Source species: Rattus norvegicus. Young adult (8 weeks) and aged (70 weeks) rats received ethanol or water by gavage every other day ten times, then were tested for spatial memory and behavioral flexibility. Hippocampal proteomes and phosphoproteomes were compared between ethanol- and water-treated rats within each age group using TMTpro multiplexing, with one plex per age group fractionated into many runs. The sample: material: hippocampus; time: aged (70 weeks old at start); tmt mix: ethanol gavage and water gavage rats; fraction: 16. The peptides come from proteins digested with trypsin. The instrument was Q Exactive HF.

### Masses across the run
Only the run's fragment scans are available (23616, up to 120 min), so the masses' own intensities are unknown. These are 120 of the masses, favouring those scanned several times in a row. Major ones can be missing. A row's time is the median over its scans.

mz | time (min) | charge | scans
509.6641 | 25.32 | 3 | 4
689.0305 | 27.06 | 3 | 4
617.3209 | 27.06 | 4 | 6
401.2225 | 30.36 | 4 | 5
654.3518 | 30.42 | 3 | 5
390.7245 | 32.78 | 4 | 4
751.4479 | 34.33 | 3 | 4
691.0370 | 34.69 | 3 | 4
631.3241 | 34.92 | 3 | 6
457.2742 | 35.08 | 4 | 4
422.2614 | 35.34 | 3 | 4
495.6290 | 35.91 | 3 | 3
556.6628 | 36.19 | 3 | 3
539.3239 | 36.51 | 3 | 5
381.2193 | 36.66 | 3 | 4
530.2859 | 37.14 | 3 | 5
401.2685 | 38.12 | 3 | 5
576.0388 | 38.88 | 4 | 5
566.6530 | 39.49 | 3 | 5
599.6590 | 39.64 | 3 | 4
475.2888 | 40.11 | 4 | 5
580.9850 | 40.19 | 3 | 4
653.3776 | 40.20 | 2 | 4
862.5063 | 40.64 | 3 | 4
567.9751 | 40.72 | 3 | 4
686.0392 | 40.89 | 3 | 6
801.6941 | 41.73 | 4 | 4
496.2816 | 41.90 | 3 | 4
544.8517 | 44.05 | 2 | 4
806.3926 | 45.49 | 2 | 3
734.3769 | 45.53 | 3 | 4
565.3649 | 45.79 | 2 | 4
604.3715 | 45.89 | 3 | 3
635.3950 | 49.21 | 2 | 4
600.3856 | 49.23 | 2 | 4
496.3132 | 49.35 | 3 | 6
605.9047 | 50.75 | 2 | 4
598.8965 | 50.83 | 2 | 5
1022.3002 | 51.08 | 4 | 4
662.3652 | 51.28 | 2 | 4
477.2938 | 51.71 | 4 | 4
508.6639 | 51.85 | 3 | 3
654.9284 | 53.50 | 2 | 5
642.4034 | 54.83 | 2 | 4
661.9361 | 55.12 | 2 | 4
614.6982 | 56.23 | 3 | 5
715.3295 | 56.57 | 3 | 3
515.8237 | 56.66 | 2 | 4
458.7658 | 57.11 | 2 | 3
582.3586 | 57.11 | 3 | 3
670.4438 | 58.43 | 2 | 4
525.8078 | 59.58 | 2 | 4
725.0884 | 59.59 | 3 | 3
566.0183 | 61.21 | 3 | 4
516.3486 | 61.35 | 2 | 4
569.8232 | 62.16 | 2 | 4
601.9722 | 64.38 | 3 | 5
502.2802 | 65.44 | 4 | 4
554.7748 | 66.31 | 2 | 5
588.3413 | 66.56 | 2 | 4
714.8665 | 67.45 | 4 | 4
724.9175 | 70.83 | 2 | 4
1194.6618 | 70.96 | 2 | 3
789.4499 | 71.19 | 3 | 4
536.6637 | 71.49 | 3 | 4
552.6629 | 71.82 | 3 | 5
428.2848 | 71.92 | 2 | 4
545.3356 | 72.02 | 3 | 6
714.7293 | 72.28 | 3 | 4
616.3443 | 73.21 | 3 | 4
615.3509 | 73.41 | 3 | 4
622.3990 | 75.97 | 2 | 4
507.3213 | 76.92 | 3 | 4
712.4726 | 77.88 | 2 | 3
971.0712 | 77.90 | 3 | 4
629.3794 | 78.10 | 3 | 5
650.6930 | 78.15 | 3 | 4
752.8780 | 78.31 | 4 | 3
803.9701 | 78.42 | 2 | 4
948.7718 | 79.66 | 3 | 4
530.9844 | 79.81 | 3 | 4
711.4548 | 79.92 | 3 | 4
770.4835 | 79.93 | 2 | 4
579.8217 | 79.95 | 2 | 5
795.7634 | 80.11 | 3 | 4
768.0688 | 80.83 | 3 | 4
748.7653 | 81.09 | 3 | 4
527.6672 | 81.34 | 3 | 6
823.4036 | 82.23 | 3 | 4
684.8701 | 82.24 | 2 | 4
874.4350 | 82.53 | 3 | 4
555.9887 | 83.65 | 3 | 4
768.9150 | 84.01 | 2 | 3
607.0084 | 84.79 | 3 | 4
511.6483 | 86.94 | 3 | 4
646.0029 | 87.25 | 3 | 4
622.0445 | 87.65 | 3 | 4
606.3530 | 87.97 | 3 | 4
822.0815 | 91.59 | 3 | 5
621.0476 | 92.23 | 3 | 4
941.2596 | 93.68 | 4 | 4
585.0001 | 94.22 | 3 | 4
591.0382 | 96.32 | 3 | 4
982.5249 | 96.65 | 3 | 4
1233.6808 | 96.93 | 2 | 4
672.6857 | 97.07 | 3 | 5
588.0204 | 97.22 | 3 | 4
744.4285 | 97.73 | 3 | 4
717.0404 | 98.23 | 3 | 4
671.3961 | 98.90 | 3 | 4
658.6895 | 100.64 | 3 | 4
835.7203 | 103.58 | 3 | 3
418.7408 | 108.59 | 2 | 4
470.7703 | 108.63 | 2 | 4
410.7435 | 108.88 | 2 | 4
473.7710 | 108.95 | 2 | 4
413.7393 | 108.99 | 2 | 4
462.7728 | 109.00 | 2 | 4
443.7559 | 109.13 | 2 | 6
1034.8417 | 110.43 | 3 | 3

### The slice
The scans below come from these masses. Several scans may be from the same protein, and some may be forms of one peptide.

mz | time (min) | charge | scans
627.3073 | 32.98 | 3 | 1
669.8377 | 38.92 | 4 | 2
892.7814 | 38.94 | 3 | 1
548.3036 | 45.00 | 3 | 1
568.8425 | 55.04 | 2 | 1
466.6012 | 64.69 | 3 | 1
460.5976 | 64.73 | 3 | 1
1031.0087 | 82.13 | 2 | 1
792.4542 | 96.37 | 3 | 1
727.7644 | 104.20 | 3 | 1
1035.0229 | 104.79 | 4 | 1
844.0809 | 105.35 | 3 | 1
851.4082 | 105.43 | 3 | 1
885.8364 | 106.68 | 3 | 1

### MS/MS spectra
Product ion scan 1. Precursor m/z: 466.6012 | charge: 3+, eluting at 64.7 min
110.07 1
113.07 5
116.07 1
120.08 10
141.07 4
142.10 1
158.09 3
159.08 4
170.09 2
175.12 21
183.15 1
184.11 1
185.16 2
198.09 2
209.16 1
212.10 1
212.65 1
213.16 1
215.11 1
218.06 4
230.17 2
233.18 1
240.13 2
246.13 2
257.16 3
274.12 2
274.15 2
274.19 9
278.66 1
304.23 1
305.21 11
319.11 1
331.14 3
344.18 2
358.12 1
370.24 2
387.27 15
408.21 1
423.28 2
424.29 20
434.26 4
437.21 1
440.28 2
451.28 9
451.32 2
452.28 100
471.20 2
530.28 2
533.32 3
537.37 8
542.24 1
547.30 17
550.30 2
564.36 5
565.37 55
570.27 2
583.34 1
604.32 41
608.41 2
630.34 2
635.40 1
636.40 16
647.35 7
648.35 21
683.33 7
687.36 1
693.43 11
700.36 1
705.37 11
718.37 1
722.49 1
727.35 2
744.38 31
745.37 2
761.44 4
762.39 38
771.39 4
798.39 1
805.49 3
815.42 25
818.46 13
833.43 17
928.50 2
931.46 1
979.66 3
Possible identities:
1. [+304.2071]-FIAGTGC[+57.0215]LVR 0.99
Marked peaks: F immonium (120.08); internal GT-H2O (141.07); y1-NH3 (158.09); internal GT (159.08); y1 (175.12); internal LV-CO (185.16); internal LV (213.16); internal GC[+57.0215] (218.06); internal C[+57.0215]L-CO (246.13); y2-NH3 (257.16); internal C[+57.0215]L (274.12); y4++ (274.15); y2 (274.19); tag ion (305.21); internal TGC[+57.0215] (319.11); internal GC[+57.0215]L (331.14); y6-H2O++ (344.18); y3-NH3 (370.24); y3 (387.27); y8-H2O++ (408.21); a1 (424.29); b1 (452.28); y4-NH3 (530.28); a2 (537.37); y4 (547.30); b2 (565.37); y5 (604.32); a3 (608.41); b3 (636.40); y6-H2O (687.36); b4 (693.43); y6 (705.37); y7-H2O (744.38); y7-NH3 (745.37); y7 (762.39); y8-H2O (815.42); y8 (833.43); y9-H2O (928.50)

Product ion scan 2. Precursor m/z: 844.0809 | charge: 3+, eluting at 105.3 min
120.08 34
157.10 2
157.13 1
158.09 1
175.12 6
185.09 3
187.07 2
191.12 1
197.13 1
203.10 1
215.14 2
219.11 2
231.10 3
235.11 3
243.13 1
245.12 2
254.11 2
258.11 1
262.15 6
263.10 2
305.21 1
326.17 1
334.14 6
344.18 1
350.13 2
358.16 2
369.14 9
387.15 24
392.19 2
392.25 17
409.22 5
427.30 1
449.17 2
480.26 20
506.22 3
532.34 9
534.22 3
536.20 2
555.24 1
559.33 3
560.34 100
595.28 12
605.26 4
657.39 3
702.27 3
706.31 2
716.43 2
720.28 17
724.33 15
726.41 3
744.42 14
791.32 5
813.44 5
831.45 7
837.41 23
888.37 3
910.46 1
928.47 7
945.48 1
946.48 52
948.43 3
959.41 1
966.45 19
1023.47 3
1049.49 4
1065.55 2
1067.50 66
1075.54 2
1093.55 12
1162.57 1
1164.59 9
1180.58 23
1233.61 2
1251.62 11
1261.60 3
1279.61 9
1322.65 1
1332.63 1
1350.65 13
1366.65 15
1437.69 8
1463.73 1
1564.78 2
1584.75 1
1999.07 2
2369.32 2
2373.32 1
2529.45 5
Possible identities:
1. [+304.2071]-SPAPSSDFADAITELEDAFSR 0.99
Marked peaks: F immonium (120.08); internal PS-CO (157.10); y1-NH3 (158.09); y1 (175.12); internal PS (185.09); internal AD (187.07); internal FA-CO (191.12); internal IT-H2O (197.13); internal TE-CO (203.10); internal IT (215.14); internal FA (219.11); internal TE (231.10); internal FS (235.11); internal EL (243.13); y2-NH3 (245.12); internal ADA (258.11); y2 (262.15); internal DF (263.10); tag ion (305.21); internal ITE-H2O (326.17); internal DFA (334.14); internal ITE (344.18); internal LED (358.16); internal PSSD (387.15); y3-NH3 (392.19); b1 (392.25); y3 (409.22); internal DFAD (449.17); y4 (480.26); a3 (532.34); internal PSSDF (534.22); internal PAPSSD (555.24); b3 (560.34); y5 (595.28); internal PSSDFA (605.26); b4 (657.39); y6-H2O (706.31); a5 (716.43); y6 (724.33); b5-H2O (726.41); b5 (744.42); b6-H2O (813.44); b6 (831.45); y7 (837.41); b7-H2O (928.47); b7 (946.48); y8-H2O (948.43); y8 (966.45); y9-H2O (1049.49); a8 (1065.55); y9 (1067.50); b8-H2O (1075.54); b8 (1093.55); y10-H2O (1162.57); b9 (1164.59); y10 (1180.58); y11-H2O (1233.61); y11 (1251.62); b10-H2O (1261.60); b10 (1279.61); a11 (1322.65); b11-H2O (1332.63); b11 (1350.65); y12 (1366.65); y13 (1437.69); b12 (1463.73); b13 (1564.78); y14 (1584.75)

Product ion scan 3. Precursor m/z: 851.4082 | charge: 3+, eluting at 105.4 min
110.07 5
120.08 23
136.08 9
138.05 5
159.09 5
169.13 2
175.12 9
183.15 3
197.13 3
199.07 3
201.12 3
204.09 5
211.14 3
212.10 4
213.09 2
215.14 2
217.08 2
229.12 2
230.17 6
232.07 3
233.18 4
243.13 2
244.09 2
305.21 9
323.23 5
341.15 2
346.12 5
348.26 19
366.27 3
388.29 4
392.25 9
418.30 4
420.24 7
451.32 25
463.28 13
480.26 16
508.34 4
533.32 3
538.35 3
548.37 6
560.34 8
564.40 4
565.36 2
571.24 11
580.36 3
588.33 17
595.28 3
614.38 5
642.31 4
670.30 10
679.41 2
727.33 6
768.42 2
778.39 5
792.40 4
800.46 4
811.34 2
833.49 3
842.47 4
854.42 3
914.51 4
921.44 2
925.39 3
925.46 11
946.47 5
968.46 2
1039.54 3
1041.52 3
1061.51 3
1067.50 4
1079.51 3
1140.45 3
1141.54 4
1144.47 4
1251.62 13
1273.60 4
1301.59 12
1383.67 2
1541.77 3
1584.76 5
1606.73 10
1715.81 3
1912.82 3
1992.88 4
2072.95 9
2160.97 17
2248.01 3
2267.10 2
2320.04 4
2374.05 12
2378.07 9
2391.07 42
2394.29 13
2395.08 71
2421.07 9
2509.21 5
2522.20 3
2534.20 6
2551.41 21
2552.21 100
Possible identities:
1. [+304.2071]-SPAPSSDFADAITELEDAFSR + a sodium ion in place of a proton (+21.982 Da) (site open) 0.40
Marked peaks: F immonium (120.08); y1 (175.12); tag ion (305.21); b1 (392.25); y4 (480.26); b3 (560.34); y5 (595.28); b7 (946.47); y9 (1067.50); y11 (1251.62); a10 (1273.60); b10 (1301.59); y14 (1606.73); b14 (1715.81); y18 (1992.88); b17 (2072.95); y20 (2160.97); precursor (2552.21)

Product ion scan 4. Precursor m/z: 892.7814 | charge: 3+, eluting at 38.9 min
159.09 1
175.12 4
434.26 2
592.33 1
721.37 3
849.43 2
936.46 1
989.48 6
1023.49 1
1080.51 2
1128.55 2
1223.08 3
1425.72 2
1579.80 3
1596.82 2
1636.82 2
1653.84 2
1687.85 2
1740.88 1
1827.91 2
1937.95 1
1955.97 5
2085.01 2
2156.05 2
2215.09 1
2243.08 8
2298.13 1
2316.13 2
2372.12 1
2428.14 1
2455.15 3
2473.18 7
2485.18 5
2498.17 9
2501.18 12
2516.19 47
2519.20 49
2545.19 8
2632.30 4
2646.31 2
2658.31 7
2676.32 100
Possible identities:
1. [+304.2071]-ESAEQSSGPGPSLRPQNSTTWR 0.99
Marked peaks: W immonium (159.09); y1 (175.12); b1 (434.26); b3 (592.33); b4 (721.37); b5 (849.43); b6 (936.46); y8 (989.48); b7 (1023.49); b8 (1080.51); y9-NH3 (1128.55); y12-NH3 (1425.72); y14-NH3 (1579.80); y14 (1596.82); y15-NH3 (1636.82); y15 (1653.84); b14 (1687.85); y16 (1740.88); y17 (1827.91); y18-H2O (1937.95); y18 (1955.97); y19 (2085.01); y20 (2156.05); b19 (2215.09); y21 (2243.08); b20-H2O (2298.13); b20 (2316.13); b21-NH3 (2485.18); precursor (2676.32)

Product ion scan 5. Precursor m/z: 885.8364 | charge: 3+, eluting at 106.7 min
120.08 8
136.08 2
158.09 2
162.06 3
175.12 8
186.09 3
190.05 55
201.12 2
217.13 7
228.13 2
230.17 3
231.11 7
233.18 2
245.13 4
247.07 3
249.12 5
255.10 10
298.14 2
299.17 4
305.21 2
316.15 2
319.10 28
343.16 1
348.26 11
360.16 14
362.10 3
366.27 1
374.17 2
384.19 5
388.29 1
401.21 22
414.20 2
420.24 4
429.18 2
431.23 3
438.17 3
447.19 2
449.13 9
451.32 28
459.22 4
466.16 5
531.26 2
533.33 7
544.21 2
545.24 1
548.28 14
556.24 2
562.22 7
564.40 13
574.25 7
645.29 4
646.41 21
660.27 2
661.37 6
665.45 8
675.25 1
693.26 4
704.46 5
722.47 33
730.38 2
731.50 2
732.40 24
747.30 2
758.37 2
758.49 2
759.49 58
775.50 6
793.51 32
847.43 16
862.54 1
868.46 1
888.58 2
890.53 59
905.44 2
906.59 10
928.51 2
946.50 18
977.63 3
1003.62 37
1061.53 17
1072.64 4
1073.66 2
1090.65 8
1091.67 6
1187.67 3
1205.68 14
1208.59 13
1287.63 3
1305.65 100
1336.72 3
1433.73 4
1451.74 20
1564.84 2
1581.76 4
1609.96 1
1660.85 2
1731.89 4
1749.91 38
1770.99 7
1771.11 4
Possible identities:
1. [+304.2071]-DILLMLSDMDINAIAGTLK[+304.2071] 0.99
Marked peaks: internal NA-CO (158.09); internal NA (186.09); internal LS (201.12); internal IN (228.13); internal DM (247.07); internal LSD-H2O (298.14); internal INA (299.17); tag ion (305.21); internal LSD (316.15); internal DIN (343.16); internal MDI (360.16); internal DMD (362.10); internal DINA (414.20); b1 (420.24); internal MLSD (447.19); internal SDMD (449.13); y1 (451.32); b2 (533.33); y2 (564.40); b3 (646.41); y3 (665.45); y4-H2O (704.46); y4 (722.47); a4 (731.50); b4 (759.49); y5-H2O (775.50); y5 (793.51); a5 (862.54); y6-H2O (888.58); b5 (890.53); y6 (906.59); y7 (977.63); b6 (1003.62); b7-H2O (1072.64); y8-H2O (1073.66); b7 (1090.65); y8 (1091.67); b8-H2O (1187.67); b8 (1205.68); b9 (1336.72); b10-H2O (1433.73); b10 (1451.74); b11 (1564.84); b12-H2O (1660.85); b13-H2O (1731.89); b13 (1749.91)

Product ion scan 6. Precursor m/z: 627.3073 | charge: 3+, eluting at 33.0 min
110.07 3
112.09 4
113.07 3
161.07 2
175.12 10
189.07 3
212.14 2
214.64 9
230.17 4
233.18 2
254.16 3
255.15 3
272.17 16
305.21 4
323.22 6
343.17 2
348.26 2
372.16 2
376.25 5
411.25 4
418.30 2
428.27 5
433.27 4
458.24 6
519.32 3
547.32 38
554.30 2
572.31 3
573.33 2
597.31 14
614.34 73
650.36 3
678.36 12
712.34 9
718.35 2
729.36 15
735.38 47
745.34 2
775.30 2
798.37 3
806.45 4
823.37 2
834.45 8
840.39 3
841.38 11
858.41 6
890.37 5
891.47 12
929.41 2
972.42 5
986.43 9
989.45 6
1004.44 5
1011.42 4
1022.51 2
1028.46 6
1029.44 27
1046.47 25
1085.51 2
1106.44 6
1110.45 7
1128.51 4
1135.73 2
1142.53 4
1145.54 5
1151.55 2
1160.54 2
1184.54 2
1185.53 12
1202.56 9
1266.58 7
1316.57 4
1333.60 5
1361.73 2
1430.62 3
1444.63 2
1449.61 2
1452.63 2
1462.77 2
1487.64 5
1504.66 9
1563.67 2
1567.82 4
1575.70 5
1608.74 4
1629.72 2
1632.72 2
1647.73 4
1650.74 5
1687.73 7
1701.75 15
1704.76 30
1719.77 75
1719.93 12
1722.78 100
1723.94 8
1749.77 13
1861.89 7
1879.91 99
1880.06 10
Possible identities:
1. [+304.2071]-AGNMGVGMEDGERPR 0.99
Marked peaks: R-NH3 immonium (112.09); internal MG-CO (161.07); y1 (175.12); internal MG (189.07); y3++ (214.64); y2-H2O (254.16); y2-NH3 (255.15); y2 (272.17); tag ion (305.21); internal GER (343.17); a1 (348.26); b1 (376.25); y3-NH3 (411.25); y3 (428.27); b2 (433.27); a3 (519.32); b3 (547.32); y5-NH3 (597.31); y5 (614.34); a4 (650.36); b4 (678.36); y6-NH3 (712.34); b5-NH3 (718.35); y6 (729.36); b5 (735.38); a6 (806.45); b6 (834.45); y7-H2O (840.39); y7-NH3 (841.38); y7 (858.41); b7 (891.47); y8-NH3 (972.42); y8 (989.45); b8 (1022.51); y9-H2O (1028.46); y9-NH3 (1029.44); y9 (1046.47); y10-NH3 (1128.51); y10 (1145.54); b9 (1151.55); y11-H2O (1184.54); y11-NH3 (1185.53); y11 (1202.56); b10 (1266.58); y12-NH3 (1316.57); y12 (1333.60); y13-NH3 (1430.62); b12 (1452.63); y14-NH3 (1487.64); y14 (1504.66); b13 (1608.74); precursor (1879.91)

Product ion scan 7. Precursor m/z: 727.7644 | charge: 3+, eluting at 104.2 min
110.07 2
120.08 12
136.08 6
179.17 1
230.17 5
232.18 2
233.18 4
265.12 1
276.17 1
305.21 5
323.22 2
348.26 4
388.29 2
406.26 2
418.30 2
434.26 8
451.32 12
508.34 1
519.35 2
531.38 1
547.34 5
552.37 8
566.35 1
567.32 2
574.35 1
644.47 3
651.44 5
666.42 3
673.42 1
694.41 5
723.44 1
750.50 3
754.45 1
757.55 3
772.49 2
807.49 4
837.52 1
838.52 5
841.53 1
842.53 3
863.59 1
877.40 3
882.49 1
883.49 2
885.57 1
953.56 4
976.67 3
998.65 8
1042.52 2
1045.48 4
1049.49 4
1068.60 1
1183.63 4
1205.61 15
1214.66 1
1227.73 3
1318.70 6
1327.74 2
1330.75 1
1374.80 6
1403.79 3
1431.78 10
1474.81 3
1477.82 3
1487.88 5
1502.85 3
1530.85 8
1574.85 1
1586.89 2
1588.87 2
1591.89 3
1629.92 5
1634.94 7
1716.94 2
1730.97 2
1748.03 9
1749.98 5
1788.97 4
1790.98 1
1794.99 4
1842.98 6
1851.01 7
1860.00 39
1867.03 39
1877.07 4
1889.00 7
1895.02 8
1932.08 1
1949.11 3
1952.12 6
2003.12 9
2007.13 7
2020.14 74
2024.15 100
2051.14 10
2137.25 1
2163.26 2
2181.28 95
Possible identities:
1. [+304.2071]-EIFLFNDLLVVTK[+304.2071] and a sodium ion in place of a proton (+21.982 Da), position not fixed by the fragments 0.90
Marked peaks: F immonium (120.08); tag ion (305.21); a1 (406.26); b1 (434.26); y1 (451.32); a2 (519.35); b2 (547.34); y2 (552.37); y3 (651.44); a3 (666.42); b3 (694.41); y4 (750.50); b4 (807.49); y5 (863.59); y6 (976.67); b6 (1068.60); b7 (1205.61); y8 (1227.73); b8 (1318.70); y9 (1374.80); a9 (1403.79); b9 (1431.78); y10 (1487.88); a10 (1502.85); b10 (1530.85); b11 (1629.92); y11 (1634.94); b12 (1730.97); y12 (1748.03); precursor (2181.28)

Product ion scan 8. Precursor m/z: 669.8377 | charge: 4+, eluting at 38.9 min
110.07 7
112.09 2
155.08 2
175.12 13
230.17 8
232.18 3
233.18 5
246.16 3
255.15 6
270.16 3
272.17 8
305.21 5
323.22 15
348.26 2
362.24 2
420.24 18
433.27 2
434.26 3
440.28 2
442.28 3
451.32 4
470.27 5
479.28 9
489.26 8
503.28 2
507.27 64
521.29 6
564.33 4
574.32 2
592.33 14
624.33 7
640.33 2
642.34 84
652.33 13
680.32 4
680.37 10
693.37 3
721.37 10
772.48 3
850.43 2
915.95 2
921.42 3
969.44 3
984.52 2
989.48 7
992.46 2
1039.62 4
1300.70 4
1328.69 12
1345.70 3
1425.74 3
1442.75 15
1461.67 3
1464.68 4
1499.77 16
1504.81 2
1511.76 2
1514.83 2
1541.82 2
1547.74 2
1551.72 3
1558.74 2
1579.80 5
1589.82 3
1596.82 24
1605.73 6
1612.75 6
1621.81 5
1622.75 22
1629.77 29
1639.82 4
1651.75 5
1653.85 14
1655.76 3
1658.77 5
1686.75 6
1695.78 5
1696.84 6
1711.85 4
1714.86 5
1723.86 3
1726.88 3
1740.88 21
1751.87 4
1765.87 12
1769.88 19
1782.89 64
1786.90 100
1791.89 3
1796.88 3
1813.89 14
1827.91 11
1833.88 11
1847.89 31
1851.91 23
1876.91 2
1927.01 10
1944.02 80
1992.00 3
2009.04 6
The same neutral mass as scan 4, in a different charge state and at about the same time. Recurring here: that scan's b3, b4, y1, y8, y14, y15, y16 and y17.
Possible identities:
1. [+304.2071]-ESAEQSSGPGPSLRPQNSTTWR 0.99
Marked peaks: R-NH3 immonium (112.09); y1 (175.12); tag ion (305.21); b1 (434.26); b2-H2O (503.28); b2 (521.29); a3 (564.33); b3-H2O (574.32); b3 (592.33); a4 (693.37); b4 (721.37); y8 (989.48); y11 (1345.70); y12 (1442.75); y13 (1499.77); y14-NH3 (1579.80); y14 (1596.82); y15 (1653.85); y16-NH3 (1723.86); y16 (1740.88); y17 (1827.91)
Probably co-isolated: [+304.2071]-RPVPVADC[+57.0215]EPPPVDR (3+, m/z 670.03): y6 (680.37); y8 (969.44); b7 (1039.62); b9 (1328.69); b10 (1425.74); y14 (1547.74)

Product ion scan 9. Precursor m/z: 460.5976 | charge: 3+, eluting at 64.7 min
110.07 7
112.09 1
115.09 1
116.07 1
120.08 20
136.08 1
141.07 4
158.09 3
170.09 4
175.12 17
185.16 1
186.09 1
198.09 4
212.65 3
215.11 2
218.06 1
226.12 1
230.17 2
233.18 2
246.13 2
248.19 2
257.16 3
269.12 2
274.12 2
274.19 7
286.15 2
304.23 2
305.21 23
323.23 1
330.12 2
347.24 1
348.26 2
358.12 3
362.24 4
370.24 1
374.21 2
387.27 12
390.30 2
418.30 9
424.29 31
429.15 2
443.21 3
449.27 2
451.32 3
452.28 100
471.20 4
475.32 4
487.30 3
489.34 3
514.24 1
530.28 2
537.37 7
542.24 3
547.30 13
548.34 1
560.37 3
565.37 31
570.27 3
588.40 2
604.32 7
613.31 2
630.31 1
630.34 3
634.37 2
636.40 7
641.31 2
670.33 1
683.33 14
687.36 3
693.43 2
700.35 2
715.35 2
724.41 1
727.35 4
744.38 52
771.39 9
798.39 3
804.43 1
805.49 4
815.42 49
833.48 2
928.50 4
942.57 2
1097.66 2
Relative to scan 1, this peptide measures about 18.01 Da lighter. Shared peaks include that scan's b2, b3, b4, y1, y2, y3, y4 and y5. Moved by the same mass: that scan's y6 to 687.36, y7 to 744.38, y8 to 815.42.
Possible identities:
1. [+304.2071]-FIAGT[-18.0106]GC[+57.0215]LVR 0.90
Marked peaks: R-NH3 immonium (112.09); F immonium (120.08); internal GT[-18.0106] (141.07); y1-NH3 (158.09); y1 (175.12); internal GT[-18.0106]G (198.09); internal GC[+57.0215] (218.06); internal C[+57.0215]L-CO (246.13); y2-NH3 (257.16); internal AGT[-18.0106]G (269.12); internal C[+57.0215]L (274.12); y2 (274.19); tag ion (305.21); internal GT[-18.0106]GC[+57.0215] (358.12); y3-NH3 (370.24); y3 (387.27); a1 (424.29); b1 (452.28); y4-NH3 (530.28); a2 (537.37); y4 (547.30); b2 (565.37); y5 (604.32); b3 (636.40); y6-NH3 (670.33); y6 (687.36); b4 (693.43); y7-NH3 (727.35); y7 (744.38); y8-NH3 (798.39); a6 (805.49); y8 (815.42); b6 (833.48); y9 (928.50)

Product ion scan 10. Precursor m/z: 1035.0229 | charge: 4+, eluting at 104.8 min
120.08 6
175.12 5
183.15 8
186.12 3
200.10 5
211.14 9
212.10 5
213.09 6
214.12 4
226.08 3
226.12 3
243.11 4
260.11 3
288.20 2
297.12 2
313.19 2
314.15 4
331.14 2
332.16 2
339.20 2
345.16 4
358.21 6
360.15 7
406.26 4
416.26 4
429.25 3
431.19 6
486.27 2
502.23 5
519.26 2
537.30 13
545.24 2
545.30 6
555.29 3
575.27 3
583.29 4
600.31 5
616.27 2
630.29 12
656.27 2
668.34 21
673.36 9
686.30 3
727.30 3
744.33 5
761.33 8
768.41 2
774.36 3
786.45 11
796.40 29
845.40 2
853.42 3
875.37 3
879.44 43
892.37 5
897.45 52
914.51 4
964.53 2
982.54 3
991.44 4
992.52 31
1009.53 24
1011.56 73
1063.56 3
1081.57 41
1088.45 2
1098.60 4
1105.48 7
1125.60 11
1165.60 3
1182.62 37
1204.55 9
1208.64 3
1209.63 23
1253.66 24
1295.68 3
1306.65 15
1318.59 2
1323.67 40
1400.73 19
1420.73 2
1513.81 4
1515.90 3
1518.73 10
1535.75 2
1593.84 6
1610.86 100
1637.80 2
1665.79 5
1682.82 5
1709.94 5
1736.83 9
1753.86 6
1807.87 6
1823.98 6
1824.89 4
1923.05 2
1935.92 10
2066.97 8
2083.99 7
Possible identities:
1. [+304.2071]-TMMQTLAQNPDFAAQMMVNVPLFAGNPQLQEQLR 0.99
Marked peaks: F immonium (120.08); y1 (175.12); internal PL-CO (183.15); internal VN-CO (186.12); internal AQ (200.10); internal PL (211.14); internal NP (212.10); internal PD (213.09); internal VN (214.12); internal PQ (226.12); internal QN (243.11); internal MQ (260.11); y2 (288.20); internal LAQ (313.19); internal AQN (314.15); internal AQM (331.14); internal PQL (339.20); internal MVN (345.16); internal PLF (358.21); internal PDF (360.15); b1 (406.26); y3 (416.26); internal PLFA (429.25); internal PDFA (431.19); internal PLFAG (486.27); internal PDFAA (502.23); b2 (537.30); y4 (545.30); internal PLFAGN (600.31); internal PDFAAQ (630.29); b3 (668.34); y5 (673.36); y6 (786.45); b4 (796.40); b5-H2O (879.44); b5 (897.45); y7 (914.51); b6-H2O (992.52); y8 (1011.56); b7-H2O (1063.56); b7 (1081.57); y9 (1125.60); y10-NH3 (1165.60); y10 (1182.62); b8 (1209.63); y11 (1253.66); a9 (1295.68); b9-NH3 (1306.65); b9 (1323.67); y12 (1400.73); b10 (1420.73); y13 (1513.81); b11-NH3 (1518.73); b11 (1535.75); y14-NH3 (1593.84); y14 (1610.86); b12-NH3 (1665.79); b12 (1682.82); y15 (1709.94); b13-NH3 (1736.83); b13 (1753.86); b14-NH3 (1807.87); y16 (1823.98); b14 (1824.89); y17 (1923.05); b15-NH3 (1935.92); b16-NH3 (2066.97); b16 (2083.99)

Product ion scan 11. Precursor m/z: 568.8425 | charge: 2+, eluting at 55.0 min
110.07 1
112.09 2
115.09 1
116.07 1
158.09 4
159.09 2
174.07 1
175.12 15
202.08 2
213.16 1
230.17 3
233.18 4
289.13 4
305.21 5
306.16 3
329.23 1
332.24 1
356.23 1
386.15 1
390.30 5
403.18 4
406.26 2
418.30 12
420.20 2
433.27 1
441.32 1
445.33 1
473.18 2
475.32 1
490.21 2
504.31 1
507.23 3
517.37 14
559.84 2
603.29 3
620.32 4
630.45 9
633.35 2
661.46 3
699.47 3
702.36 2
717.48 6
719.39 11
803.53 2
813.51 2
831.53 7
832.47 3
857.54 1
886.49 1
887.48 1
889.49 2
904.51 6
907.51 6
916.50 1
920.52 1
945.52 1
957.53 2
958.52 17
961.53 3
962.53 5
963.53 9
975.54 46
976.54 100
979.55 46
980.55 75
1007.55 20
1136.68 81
Possible identities:
1. [+304.2071]-IVLSNMR 0.99
Marked peaks: R-NH3 immonium (112.09); y1-NH3 (158.09); y1 (175.12); y2-NH3 (289.13); tag ion (305.21); y2 (306.16); a1 (390.30); y3-NH3 (403.18); b1 (418.30); y3 (420.20); y4-NH3 (490.21); y4 (507.23); b2 (517.37); precursor-H2O++ (559.84); y5-NH3 (603.29); y5 (620.32); b3 (630.45); b4-H2O (699.47); y6-NH3 (702.36); b4 (717.48); y6 (719.39); a5 (803.53); b5-H2O (813.51); b5 (831.53); precursor (1136.68)

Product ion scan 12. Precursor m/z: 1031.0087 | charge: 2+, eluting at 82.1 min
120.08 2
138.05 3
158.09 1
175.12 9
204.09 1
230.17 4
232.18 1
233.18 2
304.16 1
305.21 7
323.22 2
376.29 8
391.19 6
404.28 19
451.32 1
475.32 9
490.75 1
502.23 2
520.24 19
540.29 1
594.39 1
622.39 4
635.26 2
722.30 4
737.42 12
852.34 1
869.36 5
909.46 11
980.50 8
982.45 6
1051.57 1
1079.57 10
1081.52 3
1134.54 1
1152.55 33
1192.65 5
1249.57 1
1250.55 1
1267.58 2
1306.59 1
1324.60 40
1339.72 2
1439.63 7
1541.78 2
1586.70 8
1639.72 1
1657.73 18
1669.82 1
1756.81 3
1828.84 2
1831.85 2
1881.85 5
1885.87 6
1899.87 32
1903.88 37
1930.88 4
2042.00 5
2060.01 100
Possible identities:
1. [+304.2071]-VAFDGDAVLFSDESER 0.99
Marked peaks: F immonium (120.08); y1-NH3 (158.09); y1 (175.12); y2 (304.16); tag ion (305.21); a1 (376.29); y3 (391.19); b1 (404.28); b2 (475.32); y4-H2O (502.23); y4 (520.24); a3 (594.39); b3 (622.39); y5 (635.26); y6 (722.30); b4 (737.42); y7-NH3 (852.34); y7 (869.36); b6 (909.46); b7 (980.50); y8 (982.45); a8 (1051.57); b8 (1079.57); y9 (1081.52); y10-H2O (1134.54); y10 (1152.55); b9 (1192.65); y11-H2O (1249.57); y11-NH3 (1250.55); y11 (1267.58); y12-H2O (1306.59); y12 (1324.60); b10 (1339.72); y13 (1439.63); b12 (1541.78); y14 (1586.70); y15-H2O (1639.72); y15 (1657.73)

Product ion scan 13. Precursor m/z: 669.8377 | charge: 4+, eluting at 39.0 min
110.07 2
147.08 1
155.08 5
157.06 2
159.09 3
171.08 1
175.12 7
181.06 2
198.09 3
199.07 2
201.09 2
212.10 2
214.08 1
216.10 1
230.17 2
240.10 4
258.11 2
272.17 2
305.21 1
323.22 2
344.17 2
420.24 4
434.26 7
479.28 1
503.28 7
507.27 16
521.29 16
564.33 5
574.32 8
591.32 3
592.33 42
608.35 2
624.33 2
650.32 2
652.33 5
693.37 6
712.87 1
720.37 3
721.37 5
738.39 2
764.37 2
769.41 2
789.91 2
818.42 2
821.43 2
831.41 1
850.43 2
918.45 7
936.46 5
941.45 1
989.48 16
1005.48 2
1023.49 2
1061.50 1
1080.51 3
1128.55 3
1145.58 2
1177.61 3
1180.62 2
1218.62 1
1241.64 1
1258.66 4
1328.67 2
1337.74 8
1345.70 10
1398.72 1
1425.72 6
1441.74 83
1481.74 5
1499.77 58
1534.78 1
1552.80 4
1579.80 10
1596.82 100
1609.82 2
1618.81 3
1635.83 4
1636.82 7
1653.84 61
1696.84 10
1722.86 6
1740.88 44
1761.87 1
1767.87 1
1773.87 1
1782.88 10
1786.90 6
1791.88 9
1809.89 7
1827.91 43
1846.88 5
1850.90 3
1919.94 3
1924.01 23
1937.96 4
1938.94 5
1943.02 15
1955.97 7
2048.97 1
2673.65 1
Same precursor as scan 8 and at about the same time. The peaks in common include scan 8's y1, y8, y11, y13, y14, y15, y16 and y17.
Possible identities:
1. [+304.2071]-ESAEQSSGPGPSLRPQNSTTWR 0.99
Marked peaks: internal GP (155.08); W immonium (159.09); y1 (175.12); internal QS-H2O (198.09); internal AE (201.09); internal GPG (212.10); internal QS (216.10); internal EQ-H2O (240.10); internal EQ (258.11); tag ion (305.21); y2-NH3 (344.17); b1 (434.26); b2-H2O (503.28); b2 (521.29); a3 (564.33); b3-H2O (574.32); b3 (592.33); internal PGPSLR (608.35); y5 (650.32); a4 (693.37); y12-H2O++ (712.87); b4 (721.37); y6 (764.37); y14-H2O++ (789.91); y15-H2O++ (818.42); b5-H2O (831.41); b6-H2O (918.45); b6 (936.46); y8 (989.48); b7-H2O (1005.48); b7 (1023.49); b8 (1080.51); y9-NH3 (1128.55); y9 (1145.58); y10-NH3 (1241.64); y10 (1258.66); y11-NH3 (1328.67); y11 (1345.70); y12-NH3 (1425.72); y13 (1499.77); y14-NH3 (1579.80); y14 (1596.82); y15-H2O (1635.83); y15-NH3 (1636.82); y15 (1653.84); y16-H2O (1722.86); y16 (1740.88); b15-NH3 (1767.87); y17-H2O (1809.89); y17 (1827.91); y18-H2O (1937.96); y18-NH3 (1938.94); y18 (1955.97)

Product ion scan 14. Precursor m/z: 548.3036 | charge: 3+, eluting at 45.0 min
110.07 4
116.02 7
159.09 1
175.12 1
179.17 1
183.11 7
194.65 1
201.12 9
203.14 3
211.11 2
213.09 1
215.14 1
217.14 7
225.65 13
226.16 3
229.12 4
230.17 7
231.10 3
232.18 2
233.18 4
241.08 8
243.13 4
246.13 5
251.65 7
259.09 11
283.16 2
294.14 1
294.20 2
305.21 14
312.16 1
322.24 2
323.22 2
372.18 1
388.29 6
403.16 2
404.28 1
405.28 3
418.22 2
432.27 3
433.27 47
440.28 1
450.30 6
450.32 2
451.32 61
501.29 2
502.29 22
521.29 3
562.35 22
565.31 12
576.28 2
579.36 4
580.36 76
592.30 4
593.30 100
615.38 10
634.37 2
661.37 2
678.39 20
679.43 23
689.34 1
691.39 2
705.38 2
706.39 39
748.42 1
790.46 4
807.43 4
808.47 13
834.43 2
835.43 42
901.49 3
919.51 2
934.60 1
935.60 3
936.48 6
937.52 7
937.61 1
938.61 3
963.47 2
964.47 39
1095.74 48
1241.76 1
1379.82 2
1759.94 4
Possible identities:
1. [+304.2071]-QC[+57.0215]IEEVEK[+304.2071] 0.99
Marked peaks: internal EV-CO (201.12); internal EV-H2O (211.11); internal IE-CO (215.14); y1++ (226.16); internal EV (229.12); internal EE-CO (231.10); internal EE-H2O (241.08); internal IE (243.13); internal EE (259.09); tag ion (305.21); internal IEE (372.18); internal C[+57.0215]IE (403.16); a1 (405.28); b1 (433.27); y1 (451.32); y2-H2O (562.35); a2 (565.31); b2-NH3 (576.28); y2 (580.36); b2 (593.30); a3 (678.39); y3 (679.43); b3 (706.39); y4-H2O (790.46); a4 (807.43); y4 (808.47); b4 (835.43); y5-H2O (919.51); a5 (936.48); y5 (937.52); b5 (964.47)

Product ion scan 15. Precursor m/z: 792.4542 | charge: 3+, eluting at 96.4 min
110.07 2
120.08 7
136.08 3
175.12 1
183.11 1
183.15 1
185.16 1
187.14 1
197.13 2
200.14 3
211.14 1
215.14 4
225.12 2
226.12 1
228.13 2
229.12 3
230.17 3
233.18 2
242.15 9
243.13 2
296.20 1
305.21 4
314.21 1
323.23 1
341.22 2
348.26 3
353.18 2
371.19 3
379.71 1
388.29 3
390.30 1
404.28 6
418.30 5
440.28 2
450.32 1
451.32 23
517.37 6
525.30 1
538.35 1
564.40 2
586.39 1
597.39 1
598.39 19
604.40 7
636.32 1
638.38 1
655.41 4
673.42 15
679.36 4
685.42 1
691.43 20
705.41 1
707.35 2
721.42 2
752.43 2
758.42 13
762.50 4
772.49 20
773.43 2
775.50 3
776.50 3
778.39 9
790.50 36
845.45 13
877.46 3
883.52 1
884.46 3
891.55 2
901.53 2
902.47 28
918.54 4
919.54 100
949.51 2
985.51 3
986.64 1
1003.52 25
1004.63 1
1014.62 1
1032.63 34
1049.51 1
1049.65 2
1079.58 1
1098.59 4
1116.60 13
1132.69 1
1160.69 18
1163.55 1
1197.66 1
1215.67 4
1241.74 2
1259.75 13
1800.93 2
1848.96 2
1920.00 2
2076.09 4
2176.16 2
Possible identities:
1. [+304.2071]-VLSSVELQVLTGSC[+57.0215]FK[+304.2071] 0.99
Marked peaks: F immonium (120.08); internal LT-CO (187.14); internal LT-H2O (197.13); internal QV-CO (200.14); internal LT (215.14); internal EL-H2O (225.12); internal QV (228.13); internal VE (229.12); internal LQ (242.15); internal EL (243.13); internal VLT-H2O (296.20); tag ion (305.21); internal VLT (314.21); internal LQV (341.22); internal ELQ-H2O (353.18); internal ELQ (371.19); y3++ (379.71); b1 (404.28); y1 (451.32); b2 (517.37); b3-H2O (586.39); y2 (598.39); b3 (604.40); b4-H2O (673.42); b4 (691.43); y3 (758.42); a5 (762.50); b5-H2O (772.49); b5 (790.50); y4 (845.45); y5-H2O (884.46); a6 (891.55); b6-H2O (901.53); y5 (902.47); b6 (919.54); y6-H2O (985.51); y6 (1003.52); a7 (1004.63); b7-H2O (1014.62); b7 (1032.63); y7-H2O (1098.59); y7 (1116.60); a8 (1132.69); b8 (1160.69); y8-H2O (1197.66); y8 (1215.67); b9-H2O (1241.74); b9 (1259.75)

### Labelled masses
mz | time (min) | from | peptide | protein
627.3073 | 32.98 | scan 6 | [+304.2071]-AGNMGVGMEDGERPR | Prrc2a
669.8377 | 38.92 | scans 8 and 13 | [+304.2071]-ESAEQSSGPGPSLRPQNSTTWR | Prrc2a
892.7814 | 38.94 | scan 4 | [+304.2071]-ESAEQSSGPGPSLRPQNSTTWR | Prrc2a
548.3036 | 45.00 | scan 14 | [+304.2071]-QC[+57.0215]IEEVEK[+304.2071] | Abr
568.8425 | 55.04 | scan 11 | [+304.2071]-IVLSNMR | Iqsec1
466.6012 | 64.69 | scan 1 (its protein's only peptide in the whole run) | [+304.2071]-FIAGTGC[+57.0215]LVR | Pgp (rests on one peptide)
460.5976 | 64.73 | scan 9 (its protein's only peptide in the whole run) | [+304.2071]-FIAGT[-18.0106]GC[+57.0215]LVR | Pgp (rests on one peptide)
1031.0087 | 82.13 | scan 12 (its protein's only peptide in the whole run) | [+304.2071]-VAFDGDAVLFSDESER | Nt5c1a (rests on one peptide)
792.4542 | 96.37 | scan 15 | [+304.2071]-VLSSVELQVLTGSC[+57.0215]FK[+304.2071] | Abr
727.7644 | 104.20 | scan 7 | [+304.2071]-EIFLFNDLLVVTK[+304.2071] and a sodium ion in place of a proton (+21.982 Da), position not fixed by the fragments | Iqsec1
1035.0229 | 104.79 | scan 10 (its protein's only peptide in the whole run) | [+304.2071]-TMMQTLAQNPDFAAQMMVNVPLFAGNPQLQEQLR | Ubqln4 (rests on one peptide)
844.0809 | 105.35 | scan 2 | [+304.2071]-SPAPSSDFADAITELEDAFSR | Iqsec1
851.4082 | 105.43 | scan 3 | [+304.2071]-SPAPSSDFADAITELEDAFSR and a sodium ion in place of a proton (+21.982 Da), position not fixed by the fragments (only a guess) | Iqsec1, if the peptide is right
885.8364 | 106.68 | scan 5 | [+304.2071]-DILLMLSDMDINAIAGTLK[+304.2071] | Abr

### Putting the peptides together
- Scans 2, 7 and 11: 3 peptides of IQ motif and SEC7 domain-containing protein 1 (Iqsec1, A0A0G2JUG7). These scans cover residues 170-176, 224-244 and 776-788 of its 962 residues. Scan 3 may belong here too.
- Scans 4, 6, 8 and 13: 2 peptides of Protein PRRC2A (Prrc2a, Q6MG48). These scans cover residues 187-208 and 1227-1241 of its 2161 residues.
- Scans 5, 14 and 15: 3 peptides of Active breakpoint cluster region-related protein (Abr, A0A0G2JTR4). These scans cover residues 466-481, 666-673 and 704-722 of its 859 residues.